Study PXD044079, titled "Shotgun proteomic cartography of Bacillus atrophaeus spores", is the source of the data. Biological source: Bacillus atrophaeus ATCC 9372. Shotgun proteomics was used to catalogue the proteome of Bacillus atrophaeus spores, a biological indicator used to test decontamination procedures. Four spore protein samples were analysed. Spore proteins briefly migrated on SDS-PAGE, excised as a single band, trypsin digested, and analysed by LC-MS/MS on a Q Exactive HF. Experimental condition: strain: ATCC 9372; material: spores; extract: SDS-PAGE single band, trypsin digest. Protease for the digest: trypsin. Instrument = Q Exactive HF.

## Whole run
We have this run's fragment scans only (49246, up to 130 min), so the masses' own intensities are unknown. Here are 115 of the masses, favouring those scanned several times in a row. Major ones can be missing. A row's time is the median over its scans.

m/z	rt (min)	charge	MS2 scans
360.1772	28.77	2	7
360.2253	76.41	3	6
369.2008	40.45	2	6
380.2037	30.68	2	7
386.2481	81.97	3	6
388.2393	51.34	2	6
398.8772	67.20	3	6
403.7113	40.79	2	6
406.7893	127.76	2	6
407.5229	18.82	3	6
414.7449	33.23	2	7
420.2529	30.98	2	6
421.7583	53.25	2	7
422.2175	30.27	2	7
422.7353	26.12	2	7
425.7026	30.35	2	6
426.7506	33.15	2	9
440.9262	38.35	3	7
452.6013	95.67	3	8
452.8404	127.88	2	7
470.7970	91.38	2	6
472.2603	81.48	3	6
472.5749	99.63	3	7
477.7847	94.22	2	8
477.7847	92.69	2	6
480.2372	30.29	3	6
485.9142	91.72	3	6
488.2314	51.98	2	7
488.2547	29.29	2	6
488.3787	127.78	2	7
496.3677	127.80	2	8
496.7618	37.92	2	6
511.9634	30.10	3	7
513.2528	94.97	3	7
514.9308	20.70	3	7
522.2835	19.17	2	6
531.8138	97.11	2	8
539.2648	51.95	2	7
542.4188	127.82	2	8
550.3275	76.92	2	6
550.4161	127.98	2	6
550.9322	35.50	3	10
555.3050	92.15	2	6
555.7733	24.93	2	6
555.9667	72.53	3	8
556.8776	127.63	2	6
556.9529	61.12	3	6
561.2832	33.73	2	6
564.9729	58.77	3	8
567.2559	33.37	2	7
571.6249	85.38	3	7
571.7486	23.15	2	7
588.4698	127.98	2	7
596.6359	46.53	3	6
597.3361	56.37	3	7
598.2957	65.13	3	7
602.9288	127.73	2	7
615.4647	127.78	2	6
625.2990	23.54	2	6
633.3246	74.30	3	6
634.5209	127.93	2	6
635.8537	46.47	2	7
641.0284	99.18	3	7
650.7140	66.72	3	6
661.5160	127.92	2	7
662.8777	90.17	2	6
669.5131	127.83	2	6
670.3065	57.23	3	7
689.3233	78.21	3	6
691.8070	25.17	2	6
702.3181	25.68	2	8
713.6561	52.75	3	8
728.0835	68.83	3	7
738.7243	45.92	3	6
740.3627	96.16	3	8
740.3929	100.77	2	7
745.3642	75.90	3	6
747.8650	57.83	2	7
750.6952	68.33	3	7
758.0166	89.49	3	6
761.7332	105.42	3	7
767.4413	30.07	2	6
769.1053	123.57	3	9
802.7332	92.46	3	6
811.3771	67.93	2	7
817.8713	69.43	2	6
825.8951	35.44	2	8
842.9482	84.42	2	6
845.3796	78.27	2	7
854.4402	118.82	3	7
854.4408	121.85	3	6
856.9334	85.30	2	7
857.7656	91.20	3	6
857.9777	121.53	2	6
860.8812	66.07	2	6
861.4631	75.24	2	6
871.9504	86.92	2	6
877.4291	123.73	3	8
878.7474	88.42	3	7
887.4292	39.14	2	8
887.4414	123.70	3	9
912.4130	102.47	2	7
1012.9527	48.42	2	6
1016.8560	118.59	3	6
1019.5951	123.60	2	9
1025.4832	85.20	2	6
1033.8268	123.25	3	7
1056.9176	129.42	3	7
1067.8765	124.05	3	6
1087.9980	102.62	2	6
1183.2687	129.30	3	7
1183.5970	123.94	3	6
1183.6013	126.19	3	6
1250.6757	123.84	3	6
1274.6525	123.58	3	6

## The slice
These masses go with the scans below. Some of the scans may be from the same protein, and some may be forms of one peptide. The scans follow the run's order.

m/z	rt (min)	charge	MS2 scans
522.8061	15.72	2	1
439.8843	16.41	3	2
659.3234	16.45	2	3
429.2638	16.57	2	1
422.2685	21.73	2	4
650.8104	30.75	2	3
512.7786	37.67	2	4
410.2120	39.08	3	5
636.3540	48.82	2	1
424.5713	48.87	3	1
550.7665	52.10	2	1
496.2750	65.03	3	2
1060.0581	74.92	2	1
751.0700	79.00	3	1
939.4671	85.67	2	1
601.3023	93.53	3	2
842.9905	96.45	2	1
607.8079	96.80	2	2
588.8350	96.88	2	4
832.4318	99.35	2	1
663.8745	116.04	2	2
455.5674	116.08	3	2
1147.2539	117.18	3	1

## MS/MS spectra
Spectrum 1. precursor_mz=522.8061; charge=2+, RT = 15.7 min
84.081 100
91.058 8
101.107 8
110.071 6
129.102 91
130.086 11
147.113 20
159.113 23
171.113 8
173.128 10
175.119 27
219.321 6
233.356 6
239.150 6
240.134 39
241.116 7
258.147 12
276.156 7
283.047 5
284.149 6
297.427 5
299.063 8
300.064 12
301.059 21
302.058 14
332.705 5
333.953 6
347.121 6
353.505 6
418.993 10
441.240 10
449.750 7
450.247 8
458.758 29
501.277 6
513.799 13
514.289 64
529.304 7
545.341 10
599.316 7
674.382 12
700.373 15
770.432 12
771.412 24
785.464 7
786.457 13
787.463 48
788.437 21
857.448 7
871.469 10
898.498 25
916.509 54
Possible identities:
- KELERLEK (confidence 99%)
Protein: Small ribosomal subunit protein uS2 (rpsB, A0ABM5LWD6)
Peaks accounted for: {"y1": 147.113, "y2": 276.156, "y4": 545.341, "y5": 674.382, "y6": 787.463, "y7": 916.509, "y7++": 458.758, "b2": 258.147, "b7": 898.498, "b7++": 449.750, "y1-H2O": 129.102, "y1-NH3": 130.086, "y6-NH3": 770.432, "y7-NH3++": 450.247, "b2-H2O": 240.134, "b2-NH3": 241.116, "b7-NH3++": 441.240, "a1": 101.107, "parent-H2O++": 513.799, "parent-NH3++": 514.289, "K-NH3 immonium": 84.081}

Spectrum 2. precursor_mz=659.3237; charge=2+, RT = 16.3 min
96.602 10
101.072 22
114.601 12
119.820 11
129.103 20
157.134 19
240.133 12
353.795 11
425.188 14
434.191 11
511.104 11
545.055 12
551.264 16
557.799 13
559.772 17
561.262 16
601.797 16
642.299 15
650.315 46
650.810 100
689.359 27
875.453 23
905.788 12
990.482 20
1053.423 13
Possible identities:
- QAQDSVKEEAGR (confidence 90%)
Protein: Small ribosomal subunit protein uS2 (rpsB, A0ABM5LWD6)
Peaks accounted for: {"y5": 561.262, "y6": 689.359, "y8": 875.453, "y9": 990.482, "y10++": 559.772, "y10-NH3++": 551.264, "a1": 101.072, "parent-H2O++": 650.315, "parent-NH3++": 650.810}

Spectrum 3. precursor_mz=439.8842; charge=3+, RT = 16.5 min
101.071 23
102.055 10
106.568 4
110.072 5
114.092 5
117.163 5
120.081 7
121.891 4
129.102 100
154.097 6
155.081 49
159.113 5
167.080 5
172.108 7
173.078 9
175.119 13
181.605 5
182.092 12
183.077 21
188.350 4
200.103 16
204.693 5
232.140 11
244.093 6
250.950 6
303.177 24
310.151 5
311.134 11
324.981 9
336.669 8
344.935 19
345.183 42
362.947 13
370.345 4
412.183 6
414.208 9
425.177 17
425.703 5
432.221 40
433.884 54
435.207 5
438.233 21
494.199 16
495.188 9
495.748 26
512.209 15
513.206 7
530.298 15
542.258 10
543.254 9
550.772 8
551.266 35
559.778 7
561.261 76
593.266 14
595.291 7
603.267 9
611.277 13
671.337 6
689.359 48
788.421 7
The same neutral mass as scan 2, in a different charge state and at about the same time. The peaks in common include that scan's y5, y6 and y10++.
Possible identities:
- QAQDSVKEEAGR (confidence 99%)
Protein: Small ribosomal subunit protein uS2 (rpsB, A0ABM5LWD6)
Peaks accounted for: {"y1": 175.119, "y2": 232.140, "y3": 303.177, "y4": 432.221, "y5": 561.261, "y6": 689.359, "y6++": 345.183, "y7": 788.421, "y8++": 438.233, "y9++": 495.748, "y10++": 559.778, "y11++": 595.291, "b2": 200.103, "y4-H2O": 414.208, "y5-H2O": 543.254, "y6-H2O": 671.337, "y6-NH3++": 336.669, "y10-H2O++": 550.772, "y10-NH3++": 551.266, "b2-H2O": 182.092, "b2-NH3": 183.077, "b3-H2O": 310.151, "b3-NH3": 311.134, "b4-H2O": 425.177, "b5-H2O": 512.209, "b6-H2O": 611.277, "b8-NH3++": 435.207, "a1": 101.071, "a2": 172.108, "parent-H2O+++": 433.884, "internal-QD": 244.093, "E immonium": 102.055}

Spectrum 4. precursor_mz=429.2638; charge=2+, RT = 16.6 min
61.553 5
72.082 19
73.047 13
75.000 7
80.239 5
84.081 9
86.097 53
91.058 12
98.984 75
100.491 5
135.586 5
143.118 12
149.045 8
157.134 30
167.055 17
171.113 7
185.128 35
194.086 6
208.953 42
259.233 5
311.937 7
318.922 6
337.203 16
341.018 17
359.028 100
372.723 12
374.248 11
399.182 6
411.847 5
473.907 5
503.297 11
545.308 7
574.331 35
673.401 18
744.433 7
Possible identities:
- IAVAEARK (confidence 99%)
Protein: Small ribosomal subunit protein uS2 (rpsB, A0ABM5LWD6)
Peaks accounted for: {"y3": 374.248, "y4": 503.297, "y5": 574.331, "y6": 673.401, "y6++": 337.203, "y7": 744.433, "y7++": 372.723, "b2": 185.128, "a2": 157.134, "V immonium": 72.082, "K-NH3 immonium": 84.081, "L/I immonium": 86.097}

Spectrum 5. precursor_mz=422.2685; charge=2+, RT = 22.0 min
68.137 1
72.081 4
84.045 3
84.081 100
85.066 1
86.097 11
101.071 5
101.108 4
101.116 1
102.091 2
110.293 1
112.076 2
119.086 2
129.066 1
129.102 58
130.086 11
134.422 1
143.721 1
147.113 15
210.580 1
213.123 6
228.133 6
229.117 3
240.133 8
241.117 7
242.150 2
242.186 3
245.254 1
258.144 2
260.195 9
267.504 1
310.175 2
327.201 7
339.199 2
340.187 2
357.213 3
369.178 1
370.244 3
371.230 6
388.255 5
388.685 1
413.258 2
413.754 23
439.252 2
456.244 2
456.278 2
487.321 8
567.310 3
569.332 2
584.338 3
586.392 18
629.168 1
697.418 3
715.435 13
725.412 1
Possible identities:
- KEVVQLK (confidence 99%)
Protein: Small ribosomal subunit protein uS2 (rpsB, A0ABM5LWD6)
Peaks accounted for: {"y1": 147.113, "y2": 260.195, "y3": 388.255, "y4": 487.321, "y5": 586.392, "y6": 715.435, "b2": 258.144, "b3": 357.213, "b4": 456.278, "b5": 584.338, "b6": 697.418, "y1-H2O": 129.102, "y1-NH3": 130.086, "y2-H2O": 242.186, "y3-H2O": 370.244, "y3-NH3": 371.230, "b2-H2O": 240.133, "b2-NH3": 241.117, "b3-H2O": 339.199, "b3-NH3": 340.187, "b4-NH3": 439.252, "b5-NH3": 567.310, "a1": 101.108, "parent-H2O++": 413.258, "parent-NH3++": 413.754, "internal-VQ": 228.133, "internal-EV": 229.117, "internal-QL": 242.150, "internal-VVQ": 327.201, "internal-EVVQ": 456.244, "V immonium": 72.081, "E-H2O immonium": 84.045, "K-NH3 immonium": 84.081, "L/I immonium": 86.097, "Q immonium": 101.071}

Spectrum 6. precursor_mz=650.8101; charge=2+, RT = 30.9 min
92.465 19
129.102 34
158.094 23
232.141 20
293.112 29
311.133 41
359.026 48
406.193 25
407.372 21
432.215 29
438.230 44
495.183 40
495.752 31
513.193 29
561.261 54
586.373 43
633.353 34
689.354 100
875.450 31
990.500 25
Relative to scan 3, this peptide measures about 17.03 Da lighter. Recurring here: that scan's y2, y4, y5, y6, y8++ and y9++.
Possible identities:
- (-17.03)-QAQDSVKEEAGR (confidence 99%)
Protein: Small ribosomal subunit protein uS2 (rpsB, A0ABM5LWD6)
Peaks accounted for: {"y2": 232.141, "y4": 432.215, "y5": 561.261, "y6": 689.354, "y8": 875.450, "y8++": 438.230, "y9": 990.500, "y9++": 495.752, "b3": 311.133, "b5": 513.193, "y1-NH3": 158.094, "b5-H2O": 495.183}

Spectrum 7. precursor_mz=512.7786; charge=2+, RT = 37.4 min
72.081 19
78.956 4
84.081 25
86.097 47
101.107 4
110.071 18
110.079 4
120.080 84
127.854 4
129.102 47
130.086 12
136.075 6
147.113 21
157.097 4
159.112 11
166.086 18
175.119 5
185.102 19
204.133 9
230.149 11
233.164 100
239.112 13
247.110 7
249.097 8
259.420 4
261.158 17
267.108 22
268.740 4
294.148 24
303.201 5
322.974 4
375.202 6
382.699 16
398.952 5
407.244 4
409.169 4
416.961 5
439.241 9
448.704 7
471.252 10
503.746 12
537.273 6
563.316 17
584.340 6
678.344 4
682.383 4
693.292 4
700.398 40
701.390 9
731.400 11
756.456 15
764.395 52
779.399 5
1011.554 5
Possible identities:
- FLGGIKDM(+15.99)K (confidence 99%)
Protein: Small ribosomal subunit protein uS2 (rpsB, A0ABM5LWD6)
Peaks accounted for: {"y1": 147.113, "y2": 294.148, "y3": 409.169, "y4": 537.273, "y7": 764.395, "y7++": 382.699, "y8++": 439.241, "b2": 261.158, "b4": 375.202, "b7": 731.400, "y1-H2O": 129.102, "y1-NH3": 130.086, "y2-CH4SO": 230.149, "y7-CH4SO": 700.398, "y8-CH4SO++": 407.244, "a2": 233.164, "K-NH3 immonium": 84.081, "L/I immonium": 86.097, "K immonium": 101.107, "F immonium": 120.080}

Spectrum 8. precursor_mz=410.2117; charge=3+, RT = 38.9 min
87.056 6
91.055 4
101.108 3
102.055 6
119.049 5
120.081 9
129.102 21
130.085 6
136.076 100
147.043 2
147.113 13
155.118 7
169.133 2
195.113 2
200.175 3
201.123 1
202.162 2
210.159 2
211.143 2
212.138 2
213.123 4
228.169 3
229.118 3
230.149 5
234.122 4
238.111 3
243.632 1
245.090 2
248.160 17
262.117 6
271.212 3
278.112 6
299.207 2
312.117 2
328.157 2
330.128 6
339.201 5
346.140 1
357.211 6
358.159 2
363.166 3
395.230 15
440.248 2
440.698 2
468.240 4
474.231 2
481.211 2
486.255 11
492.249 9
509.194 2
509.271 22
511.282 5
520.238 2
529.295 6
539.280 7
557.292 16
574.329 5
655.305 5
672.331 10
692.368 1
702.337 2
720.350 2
Possible identities:
- KVEEAYNFTK (confidence 99%)
Protein: Small ribosomal subunit protein uS2 (rpsB, A0ABM5LWD6)
Peaks accounted for: {"y1": 147.113, "y2": 248.160, "y3": 395.230, "y4": 509.271, "y5": 672.331, "b2": 228.169, "b3": 357.211, "b4": 486.255, "b4++": 243.632, "b5": 557.292, "b6": 720.350, "y1-H2O": 129.102, "y1-NH3": 130.085, "y2-H2O": 230.149, "y4-NH3": 492.249, "y5-NH3": 655.305, "y5-NH3++": 328.157, "b2-H2O": 210.159, "b2-NH3": 211.143, "b3-H2O": 339.201, "b4-H2O": 468.240, "b5-H2O": 539.280, "b6-H2O": 702.337, "a1": 101.108, "a2": 200.175, "a5": 529.295, "internal-VE-CO": 201.123, "internal-VE": 229.118, "internal-NF-CO": 234.122, "internal-NF": 262.117, "internal-YN": 278.112, "internal-EEA-H2O": 312.117, "internal-EEA": 330.128, "internal-VEE": 358.159, "internal-NFT": 363.166, "N immonium": 87.056, "E immonium": 102.055, "F immonium": 120.081, "Y immonium": 136.076}

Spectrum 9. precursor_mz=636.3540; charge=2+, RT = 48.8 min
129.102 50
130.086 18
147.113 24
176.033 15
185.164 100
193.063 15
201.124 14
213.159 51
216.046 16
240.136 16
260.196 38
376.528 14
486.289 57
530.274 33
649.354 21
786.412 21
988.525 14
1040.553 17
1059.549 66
Possible identities:
- VIATTHYPELK (confidence 99%)
Protein: Endonuclease MutS2 (mutS2, A0ABM5LZK9)
Peaks accounted for: {"y1": 147.113, "y2": 260.196, "y5": 649.354, "y9": 1059.549, "y9++": 530.274, "b2": 213.159, "b5": 486.289, "b7": 786.412, "y1-H2O": 129.102, "y1-NH3": 130.086, "a2": 185.164}

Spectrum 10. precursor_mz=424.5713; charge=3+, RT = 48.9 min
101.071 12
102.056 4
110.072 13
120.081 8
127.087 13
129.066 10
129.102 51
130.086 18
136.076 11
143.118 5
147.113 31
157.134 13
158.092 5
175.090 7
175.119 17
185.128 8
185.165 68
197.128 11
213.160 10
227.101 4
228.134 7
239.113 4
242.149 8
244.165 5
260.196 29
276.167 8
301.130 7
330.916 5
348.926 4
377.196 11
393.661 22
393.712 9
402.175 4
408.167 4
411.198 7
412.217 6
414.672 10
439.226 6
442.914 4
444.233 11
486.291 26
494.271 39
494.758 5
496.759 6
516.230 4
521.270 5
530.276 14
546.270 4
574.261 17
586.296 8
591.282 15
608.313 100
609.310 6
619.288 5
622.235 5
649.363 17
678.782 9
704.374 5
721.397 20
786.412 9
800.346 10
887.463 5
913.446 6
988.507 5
The same neutral mass as scan 9, in a different charge state and at about the same time. The peaks in common include scan 9's b2, b5, b7, y1, y2 and y9++.
Possible identities:
- VIATTHYPELK (confidence 99%)
Protein: Endonuclease MutS2 (mutS2, A0ABM5LZK9)
Peaks accounted for: {"y1": 147.113, "y2": 260.196, "y7": 887.463, "y7++": 444.233, "y8": 988.507, "y8++": 494.758, "y9++": 530.276, "b2": 213.160, "b5": 486.291, "b7": 786.412, "b7++": 393.712, "y1-H2O": 129.102, "y1-NH3": 130.086, "y9-H2O++": 521.270, "a2": 185.165, "internal-THY": 402.175, "internal-ATTH": 411.198, "E immonium": 102.056, "H immonium": 110.072, "Y immonium": 136.076}
Probable second peptide in the scan: GAINAFTR, charge 2, m/z 425.23; its peaks: b2 129.066, y1 175.119, b3 242.149, y2 276.167, y4 494.271, y5 608.313, y6 721.397

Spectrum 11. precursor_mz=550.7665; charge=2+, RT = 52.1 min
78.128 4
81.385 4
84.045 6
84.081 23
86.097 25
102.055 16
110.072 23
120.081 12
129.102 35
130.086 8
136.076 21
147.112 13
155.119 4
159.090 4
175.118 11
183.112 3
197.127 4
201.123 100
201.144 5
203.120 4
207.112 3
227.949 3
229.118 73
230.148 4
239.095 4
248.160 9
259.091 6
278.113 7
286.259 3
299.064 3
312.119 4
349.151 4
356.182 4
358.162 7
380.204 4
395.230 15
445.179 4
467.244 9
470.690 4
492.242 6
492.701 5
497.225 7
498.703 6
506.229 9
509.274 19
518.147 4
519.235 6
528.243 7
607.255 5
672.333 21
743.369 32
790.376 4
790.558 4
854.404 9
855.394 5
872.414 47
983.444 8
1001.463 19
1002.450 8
Compared with scan 8, this peptide measures about 128.09 Da lighter. Shared peaks include scan 8's y1, y2, y3, y4 and y5. Moved by the same mass: scan 8's b3 to 229.118 (b2 here), b4 to 358.162 (b3 here).
Possible identities:
- VEEAYNFTK (confidence 99%)
Protein: Small ribosomal subunit protein uS2 (rpsB, A0ABM5LWD6)
Peaks accounted for: {"y1": 147.112, "y2": 248.160, "y3": 395.230, "y4": 509.274, "y5": 672.333, "y6": 743.369, "y7": 872.414, "y8": 1001.463, "b2": 229.118, "b3": 358.162, "y1-H2O": 129.102, "y1-NH3": 130.086, "y2-H2O": 230.148, "y4-NH3": 492.242, "y7-H2O": 854.404, "y7-NH3": 855.394, "y8-H2O": 983.444, "a2": 201.123, "internal-EE": 259.091, "internal-YN": 278.113, "internal-AYN": 349.151, "E-H2O immonium": 84.045, "K-NH3 immonium": 84.081, "E immonium": 102.055, "F immonium": 120.081, "Y immonium": 136.076}

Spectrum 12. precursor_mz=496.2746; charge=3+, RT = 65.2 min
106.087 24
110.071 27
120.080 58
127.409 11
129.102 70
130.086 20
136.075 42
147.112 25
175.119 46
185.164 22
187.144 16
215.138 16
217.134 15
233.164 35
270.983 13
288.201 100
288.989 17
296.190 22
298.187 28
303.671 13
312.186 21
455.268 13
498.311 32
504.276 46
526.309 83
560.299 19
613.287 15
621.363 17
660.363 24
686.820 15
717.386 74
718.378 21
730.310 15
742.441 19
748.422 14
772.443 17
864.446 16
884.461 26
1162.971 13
Possible identities:
- LRGQAPFGGVTDIR (confidence 99%)
Protein: Endonuclease MutS2 (mutS2, A0ABM5LZK9)
Peaks accounted for: {"y1": 175.119, "y2": 288.201, "y4": 504.276, "y6": 660.363, "y7": 717.386, "y8": 864.446, "b4": 455.268, "b5": 526.309, "b6++": 312.186, "b9": 884.461, "b6-NH3++": 303.671, "a5": 498.311, "F immonium": 120.080}

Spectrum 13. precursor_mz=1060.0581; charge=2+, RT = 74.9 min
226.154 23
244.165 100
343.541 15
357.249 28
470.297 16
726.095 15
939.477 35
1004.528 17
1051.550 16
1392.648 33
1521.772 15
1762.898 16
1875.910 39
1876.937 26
Possible identities:
- LKDIEKMQENGTFEVLPK (confidence 90%)
Protein: Small ribosomal subunit protein uS2 (rpsB, A0ABM5LWD6)
Peaks accounted for: {"y2": 244.165, "y3": 357.249, "y9": 1004.528, "y16++": 939.477, "b4": 470.297, "b15": 1762.898, "y2-H2O": 226.154, "parent-NH3++": 1051.550}

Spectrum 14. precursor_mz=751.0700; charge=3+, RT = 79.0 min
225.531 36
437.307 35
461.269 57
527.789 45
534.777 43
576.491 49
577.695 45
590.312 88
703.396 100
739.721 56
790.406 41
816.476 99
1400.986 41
Possible identities:
- EAETLHKELQQQIIELNSK (confidence 60%)
Protein: Endonuclease MutS2 (mutS2, A0ABM5LZK9), if the peptide is right
Peaks accounted for: {"y4": 461.269, "y5": 590.312, "y6": 703.396, "y7": 816.476, "y9-H2O++": 527.789}

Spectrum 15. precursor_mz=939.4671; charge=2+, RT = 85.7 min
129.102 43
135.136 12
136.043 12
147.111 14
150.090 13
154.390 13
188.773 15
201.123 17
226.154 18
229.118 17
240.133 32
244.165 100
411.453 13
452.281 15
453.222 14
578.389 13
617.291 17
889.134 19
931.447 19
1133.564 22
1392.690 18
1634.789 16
Possible identities:
- DIEKMQENGTFEVLPK (confidence 90%)
Protein: Small ribosomal subunit protein uS2 (rpsB, A0ABM5LWD6)
Peaks accounted for: {"y1": 147.111, "y2": 244.165, "y10": 1133.564, "y12": 1392.690, "b2": 229.118, "b5": 617.291, "b14": 1634.789, "y1-H2O": 129.102, "y2-H2O": 226.154, "a2": 201.123}

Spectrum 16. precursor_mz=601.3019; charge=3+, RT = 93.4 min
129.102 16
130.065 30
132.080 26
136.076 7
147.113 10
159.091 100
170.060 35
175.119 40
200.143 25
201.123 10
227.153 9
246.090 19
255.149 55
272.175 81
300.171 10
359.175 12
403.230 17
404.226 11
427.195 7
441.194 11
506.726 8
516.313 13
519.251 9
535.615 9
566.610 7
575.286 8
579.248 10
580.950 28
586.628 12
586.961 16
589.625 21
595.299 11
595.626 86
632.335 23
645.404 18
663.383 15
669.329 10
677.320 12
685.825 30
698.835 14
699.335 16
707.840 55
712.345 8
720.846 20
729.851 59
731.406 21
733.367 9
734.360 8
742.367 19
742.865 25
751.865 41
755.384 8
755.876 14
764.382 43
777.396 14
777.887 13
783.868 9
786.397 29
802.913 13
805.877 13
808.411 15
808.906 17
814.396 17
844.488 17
Possible identities:
- WLGGTLTNFETIQKR plus a calcium ion in place of two protons (+37.947 Da), site not determined (confidence 30%)
Protein: Small ribosomal subunit protein uS2 (rpsB, A0ABM5LWD6), if the peptide is right
Peaks accounted for: {"y1": 175.119, "y5": 645.404, "y13++": 751.865, "y14++": 808.411, "b2": 300.171, "b14++": 814.396, "y13-H2O++": 742.865, "b14-NH3++": 805.877, "a2": 272.175, "parent-H2O+++": 595.299, "parent-NH3+++": 595.626, "W immonium": 159.091, "y14++ isotope": 808.906}

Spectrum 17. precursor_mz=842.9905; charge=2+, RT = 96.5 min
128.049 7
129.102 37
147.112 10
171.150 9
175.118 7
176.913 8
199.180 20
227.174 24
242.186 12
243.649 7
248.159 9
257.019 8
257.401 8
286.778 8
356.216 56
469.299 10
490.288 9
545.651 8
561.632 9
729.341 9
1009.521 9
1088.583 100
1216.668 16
Possible identities:
- LLELKPSTAIEEITK (confidence 99%)
Protein: Endonuclease MutS2 (mutS2, A0ABM5LZK9)
Peaks accounted for: {"y1": 147.112, "y2": 248.159, "y4": 490.288, "y10": 1088.583, "y11": 1216.668, "b2": 227.174, "b3": 356.216, "b4": 469.299, "y1-H2O": 129.102, "a2": 199.180, "internal-LK": 242.186}

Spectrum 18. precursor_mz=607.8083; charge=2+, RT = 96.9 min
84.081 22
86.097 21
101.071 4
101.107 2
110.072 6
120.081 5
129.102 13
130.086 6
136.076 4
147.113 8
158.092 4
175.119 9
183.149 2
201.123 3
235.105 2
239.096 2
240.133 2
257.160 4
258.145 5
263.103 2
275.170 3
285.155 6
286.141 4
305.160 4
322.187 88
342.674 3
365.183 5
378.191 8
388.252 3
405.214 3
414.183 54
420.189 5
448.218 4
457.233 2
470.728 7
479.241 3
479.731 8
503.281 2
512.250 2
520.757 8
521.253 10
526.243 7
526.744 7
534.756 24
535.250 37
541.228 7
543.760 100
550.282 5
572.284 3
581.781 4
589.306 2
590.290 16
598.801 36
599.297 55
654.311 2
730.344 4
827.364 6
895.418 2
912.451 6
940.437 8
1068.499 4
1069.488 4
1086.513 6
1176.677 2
Possible identities:
- NGIYIIDLQK plus a calcium ion in place of two protons (+37.947 Da), site not determined (confidence 75%)
Protein: Small ribosomal subunit protein uS2 (rpsB, A0ABM5LWD6), if the peptide is right
Peaks accounted for: {"y1": 147.113, "y2": 275.170, "y3": 388.252, "y4": 541.228, "y5": 654.311, "b3": 285.155, "b4": 448.218, "b7": 827.364, "b8": 940.437, "b9": 1068.499, "y1-H2O": 129.102, "y1-NH3": 130.086, "y2-NH3": 258.145, "y7-H2O": 912.451, "a3": 257.160, "parent-H2O++": 598.801, "parent-NH3++": 599.297, "K-NH3 immonium": 84.081, "L/I immonium": 86.097, "Q immonium": 101.071, "K immonium": 101.107, "Y immonium": 136.076}

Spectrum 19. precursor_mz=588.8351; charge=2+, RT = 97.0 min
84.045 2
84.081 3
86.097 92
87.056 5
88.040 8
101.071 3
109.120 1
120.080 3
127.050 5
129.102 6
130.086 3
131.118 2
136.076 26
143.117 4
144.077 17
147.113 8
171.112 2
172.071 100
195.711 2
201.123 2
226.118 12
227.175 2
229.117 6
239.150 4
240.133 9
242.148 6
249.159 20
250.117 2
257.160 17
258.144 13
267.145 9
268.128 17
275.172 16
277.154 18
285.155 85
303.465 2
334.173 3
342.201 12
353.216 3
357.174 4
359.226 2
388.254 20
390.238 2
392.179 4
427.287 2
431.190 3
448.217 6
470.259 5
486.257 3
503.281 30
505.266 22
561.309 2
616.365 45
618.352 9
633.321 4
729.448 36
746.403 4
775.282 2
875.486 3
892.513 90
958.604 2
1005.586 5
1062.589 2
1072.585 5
Possible identities:
- NGIYIIDLQK (confidence 99%)
Protein: Small ribosomal subunit protein uS2 (rpsB, A0ABM5LWD6)
Peaks accounted for: {"y1": 147.113, "y2": 275.172, "y3": 388.254, "y4": 503.281, "y5": 616.365, "y6": 729.448, "y7": 892.513, "y8": 1005.586, "b2": 172.071, "b3": 285.155, "b4": 448.217, "y1-H2O": 129.102, "y1-NH3": 130.086, "y2-NH3": 258.144, "y4-NH3": 486.257, "y7-NH3": 875.486, "b3-H2O": 267.145, "b3-NH3": 268.128, "b4-NH3": 431.190, "a1": 87.056, "a2": 144.077, "a3": 257.160, "internal-GI-CO": 143.117, "internal-GI": 171.112, "internal-ID-CO": 201.123, "internal-II": 227.175, "internal-ID": 229.117, "internal-LQ": 242.148, "internal-IY-CO": 249.159, "internal-IY": 277.154, "internal-GIY": 334.173, "internal-IID": 342.201, "internal-DLQ": 357.174, "internal-IYI": 390.238, "internal-IDLQ": 470.259, "internal-YIID": 505.266, "Q-NH3 immonium": 84.045, "K-NH3 immonium": 84.081, "L/I immonium": 86.097, "D immonium": 88.040, "Q immonium": 101.071, "Y immonium": 136.076}

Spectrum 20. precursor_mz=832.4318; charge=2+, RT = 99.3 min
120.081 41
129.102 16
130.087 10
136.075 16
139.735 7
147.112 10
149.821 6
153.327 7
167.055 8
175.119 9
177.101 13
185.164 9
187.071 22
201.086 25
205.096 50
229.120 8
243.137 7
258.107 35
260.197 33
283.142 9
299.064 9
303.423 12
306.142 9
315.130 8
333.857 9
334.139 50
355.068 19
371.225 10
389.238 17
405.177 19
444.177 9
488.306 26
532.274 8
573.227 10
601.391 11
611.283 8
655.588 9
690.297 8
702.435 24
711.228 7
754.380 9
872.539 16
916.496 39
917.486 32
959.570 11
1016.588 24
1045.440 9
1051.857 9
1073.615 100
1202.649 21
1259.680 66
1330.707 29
Possible identities:
- FGEAGEGGSGITIVELK (confidence 99%)
Protein: Endonuclease MutS2 (mutS2, A0ABM5LZK9)
Peaks accounted for: {"y1": 147.112, "y2": 260.197, "y3": 389.238, "y4": 488.306, "y5": 601.391, "y6": 702.435, "y8": 872.539, "y9": 959.570, "y10": 1016.588, "y11": 1073.615, "y12": 1202.649, "y13": 1259.680, "y14": 1330.707, "b2": 205.096, "b3": 334.139, "b4": 405.177, "y1-H2O": 129.102, "y1-NH3": 130.087, "y3-H2O": 371.225, "b6-H2O": 573.227, "b12-H2O": 1045.440, "a2": 177.101, "a3": 306.142, "internal-GE": 187.071, "internal-EA": 201.086, "internal-GEA": 258.107, "internal-GEAG": 315.130, "F immonium": 120.081}

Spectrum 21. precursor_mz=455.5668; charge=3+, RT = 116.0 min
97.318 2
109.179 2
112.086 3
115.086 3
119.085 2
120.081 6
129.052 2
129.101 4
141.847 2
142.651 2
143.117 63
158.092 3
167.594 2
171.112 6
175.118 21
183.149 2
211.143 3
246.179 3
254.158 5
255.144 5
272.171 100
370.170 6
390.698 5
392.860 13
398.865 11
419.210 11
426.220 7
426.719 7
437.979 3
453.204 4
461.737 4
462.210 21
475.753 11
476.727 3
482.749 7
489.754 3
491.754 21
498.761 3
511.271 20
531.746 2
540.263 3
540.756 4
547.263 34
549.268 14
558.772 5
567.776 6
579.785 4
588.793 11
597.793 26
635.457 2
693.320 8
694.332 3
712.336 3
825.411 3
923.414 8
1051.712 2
Possible identities:
- GLPDALFIIDPR with a calcium ion in place of two protons (+37.947 Da) (unlocalised) (confidence 40%)
Protein: Small ribosomal subunit protein uS2 (rpsB, A0ABM5LWD6), if the peptide is right
Peaks accounted for: {"y1": 175.118, "y2": 272.171, "y8++": 491.754, "y9++": 549.268, "y10++": 597.793, "y10+++": 398.865, "b2": 171.112, "y1-NH3": 158.092, "y2-NH3": 255.144, "y8-H2O++": 482.749, "y9-H2O++": 540.263, "y9-NH3++": 540.756, "y10-H2O++": 588.793, "a2": 143.117, "internal-LP-CO": 183.149, "internal-LP": 211.143, "R-NH3 immonium": 112.086, "F immonium": 120.081}

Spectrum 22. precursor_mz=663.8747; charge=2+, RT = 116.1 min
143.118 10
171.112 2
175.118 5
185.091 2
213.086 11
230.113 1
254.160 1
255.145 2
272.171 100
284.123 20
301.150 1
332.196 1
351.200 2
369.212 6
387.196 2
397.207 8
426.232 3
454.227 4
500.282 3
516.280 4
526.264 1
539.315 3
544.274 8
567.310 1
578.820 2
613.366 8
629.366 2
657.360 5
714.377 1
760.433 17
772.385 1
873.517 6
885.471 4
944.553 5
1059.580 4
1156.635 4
Possible identities:
- GLPDALFIIDPR (confidence 99%)
Protein: Small ribosomal subunit protein uS2 (rpsB, A0ABM5LWD6)
Peaks accounted for: {"y1": 175.118, "y2": 272.171, "y3": 387.196, "y4": 500.282, "y5": 613.366, "y6": 760.433, "y7": 873.517, "y8": 944.553, "y9": 1059.580, "y10": 1156.635, "y10++": 578.820, "b2": 171.112, "b5": 454.227, "b6": 567.310, "b7": 714.377, "y2-H2O": 254.160, "y2-NH3": 255.145, "a2": 143.118, "a5": 426.232, "a6": 539.315, "internal-PD-CO": 185.091, "internal-PD": 213.086, "internal-PDA": 284.123, "internal-ALF": 332.196, "internal-LPDA": 397.207, "internal-PDALF": 544.274, "internal-PDALFI": 657.360}

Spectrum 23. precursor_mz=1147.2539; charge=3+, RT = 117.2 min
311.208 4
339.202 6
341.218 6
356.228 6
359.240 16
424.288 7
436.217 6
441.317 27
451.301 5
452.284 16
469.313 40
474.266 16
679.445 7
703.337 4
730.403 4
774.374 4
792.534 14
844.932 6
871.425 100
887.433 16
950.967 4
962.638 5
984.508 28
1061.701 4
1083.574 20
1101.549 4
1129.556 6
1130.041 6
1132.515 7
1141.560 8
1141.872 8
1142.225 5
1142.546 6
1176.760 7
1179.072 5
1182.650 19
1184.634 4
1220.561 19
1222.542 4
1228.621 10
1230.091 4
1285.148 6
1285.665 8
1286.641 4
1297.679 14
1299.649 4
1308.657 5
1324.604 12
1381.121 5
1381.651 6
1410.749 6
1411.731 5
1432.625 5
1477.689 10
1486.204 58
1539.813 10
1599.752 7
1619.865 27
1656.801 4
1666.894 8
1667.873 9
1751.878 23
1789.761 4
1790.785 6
Possible identities:
- KLNIPIIGIVDTNC(+57.02)DPDEIDVVIPANDDAIR with a sodium ion in place of a proton (+21.982 Da); the site is not settled (confidence 90%)
Protein: Small ribosomal subunit protein uS2 (rpsB, A0ABM5LWD6)
Peaks accounted for: {"y3": 359.240, "y4": 474.266, "y6": 703.337, "y7": 774.374, "y8": 871.425, "y8++": 436.217, "y9": 984.508, "y10": 1083.574, "y11": 1182.650, "y12": 1297.679, "y13": 1410.749, "y14": 1539.813, "y16": 1751.878, "y20++": 1132.515, "y24++": 1324.604, "y27++": 1486.204, "y29++": 1599.752, "b3": 356.228, "b4": 469.313, "b6": 679.445, "b7": 792.534, "b9": 962.638, "b10": 1061.701, "b15++": 844.932, "b17++": 950.967, "b20++": 1129.556, "b21++": 1179.072, "b22++": 1228.621, "b23++": 1285.148, "y27-NH3++": 1477.689, "b3-NH3": 339.202, "b4-H2O": 451.301, "b4-NH3": 452.284, "a4": 441.317, "parent-NH3+++": 1141.560, "internal-LNI": 341.218}

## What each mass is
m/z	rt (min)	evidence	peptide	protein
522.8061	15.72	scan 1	KELERLEK	rpsB
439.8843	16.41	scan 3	QAQDSVKEEAGR	rpsB
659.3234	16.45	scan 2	QAQDSVKEEAGR	rpsB
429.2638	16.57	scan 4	IAVAEARK	rpsB
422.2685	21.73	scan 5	KEVVQLK	rpsB
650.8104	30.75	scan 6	(-17.03)-QAQDSVKEEAGR	rpsB
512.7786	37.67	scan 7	FLGGIKDM(+15.99)K	rpsB
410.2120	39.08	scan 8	KVEEAYNFTK	rpsB
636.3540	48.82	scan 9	VIATTHYPELK	mutS2
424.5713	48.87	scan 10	VIATTHYPELK	mutS2
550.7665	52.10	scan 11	VEEAYNFTK	rpsB
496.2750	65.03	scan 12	LRGQAPFGGVTDIR	mutS2
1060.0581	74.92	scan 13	LKDIEKMQENGTFEVLPK	rpsB
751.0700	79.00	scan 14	EAETLHKELQQQIIELNSK (uncertain)	mutS2, if the peptide is right
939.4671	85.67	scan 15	DIEKMQENGTFEVLPK	rpsB
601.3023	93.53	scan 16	WLGGTLTNFETIQKR with a calcium ion in place of two protons (+37.947 Da) (unlocalised) (only a guess)	rpsB, if the peptide is right
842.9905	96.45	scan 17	LLELKPSTAIEEITK	mutS2
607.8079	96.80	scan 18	NGIYIIDLQK with a calcium ion in place of two protons (+37.947 Da); the site is not settled (uncertain)	rpsB, if the peptide is right
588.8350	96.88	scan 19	NGIYIIDLQK	rpsB
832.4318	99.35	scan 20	FGEAGEGGSGITIVELK	mutS2
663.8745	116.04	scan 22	GLPDALFIIDPR	rpsB
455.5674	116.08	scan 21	GLPDALFIIDPR with a calcium ion in place of two protons (+37.947 Da) (unlocalised) (only a guess)	rpsB, if the peptide is right
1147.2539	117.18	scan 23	KLNIPIIGIVDTNC(+57.02)DPDEIDVVIPANDDAIR plus a sodium ion in place of a proton (+21.982 Da), site not determined	rpsB

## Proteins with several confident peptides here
- Scans 1, 2, 3, 4, 5, 6, 7, 8, 11, 13, 15, 19, 22 and 23: 12 peptides of Small ribosomal subunit protein uS2 (rpsB, A0ABM5LWD6). These scans cover residues 36-45, 49-58, 75-86, 114-167 and 171-208 of its 243 residues. Scans 16, 18 and 21 may belong here too.
- Scans 9, 10, 12, 17 and 20: 4 peptides of Endonuclease MutS2 (mutS2, A0ABM5LZK9). These scans cover residues 31-45, 59-72, 444-454 and 769-785 of its 785 residues. Scan 14 may belong here too.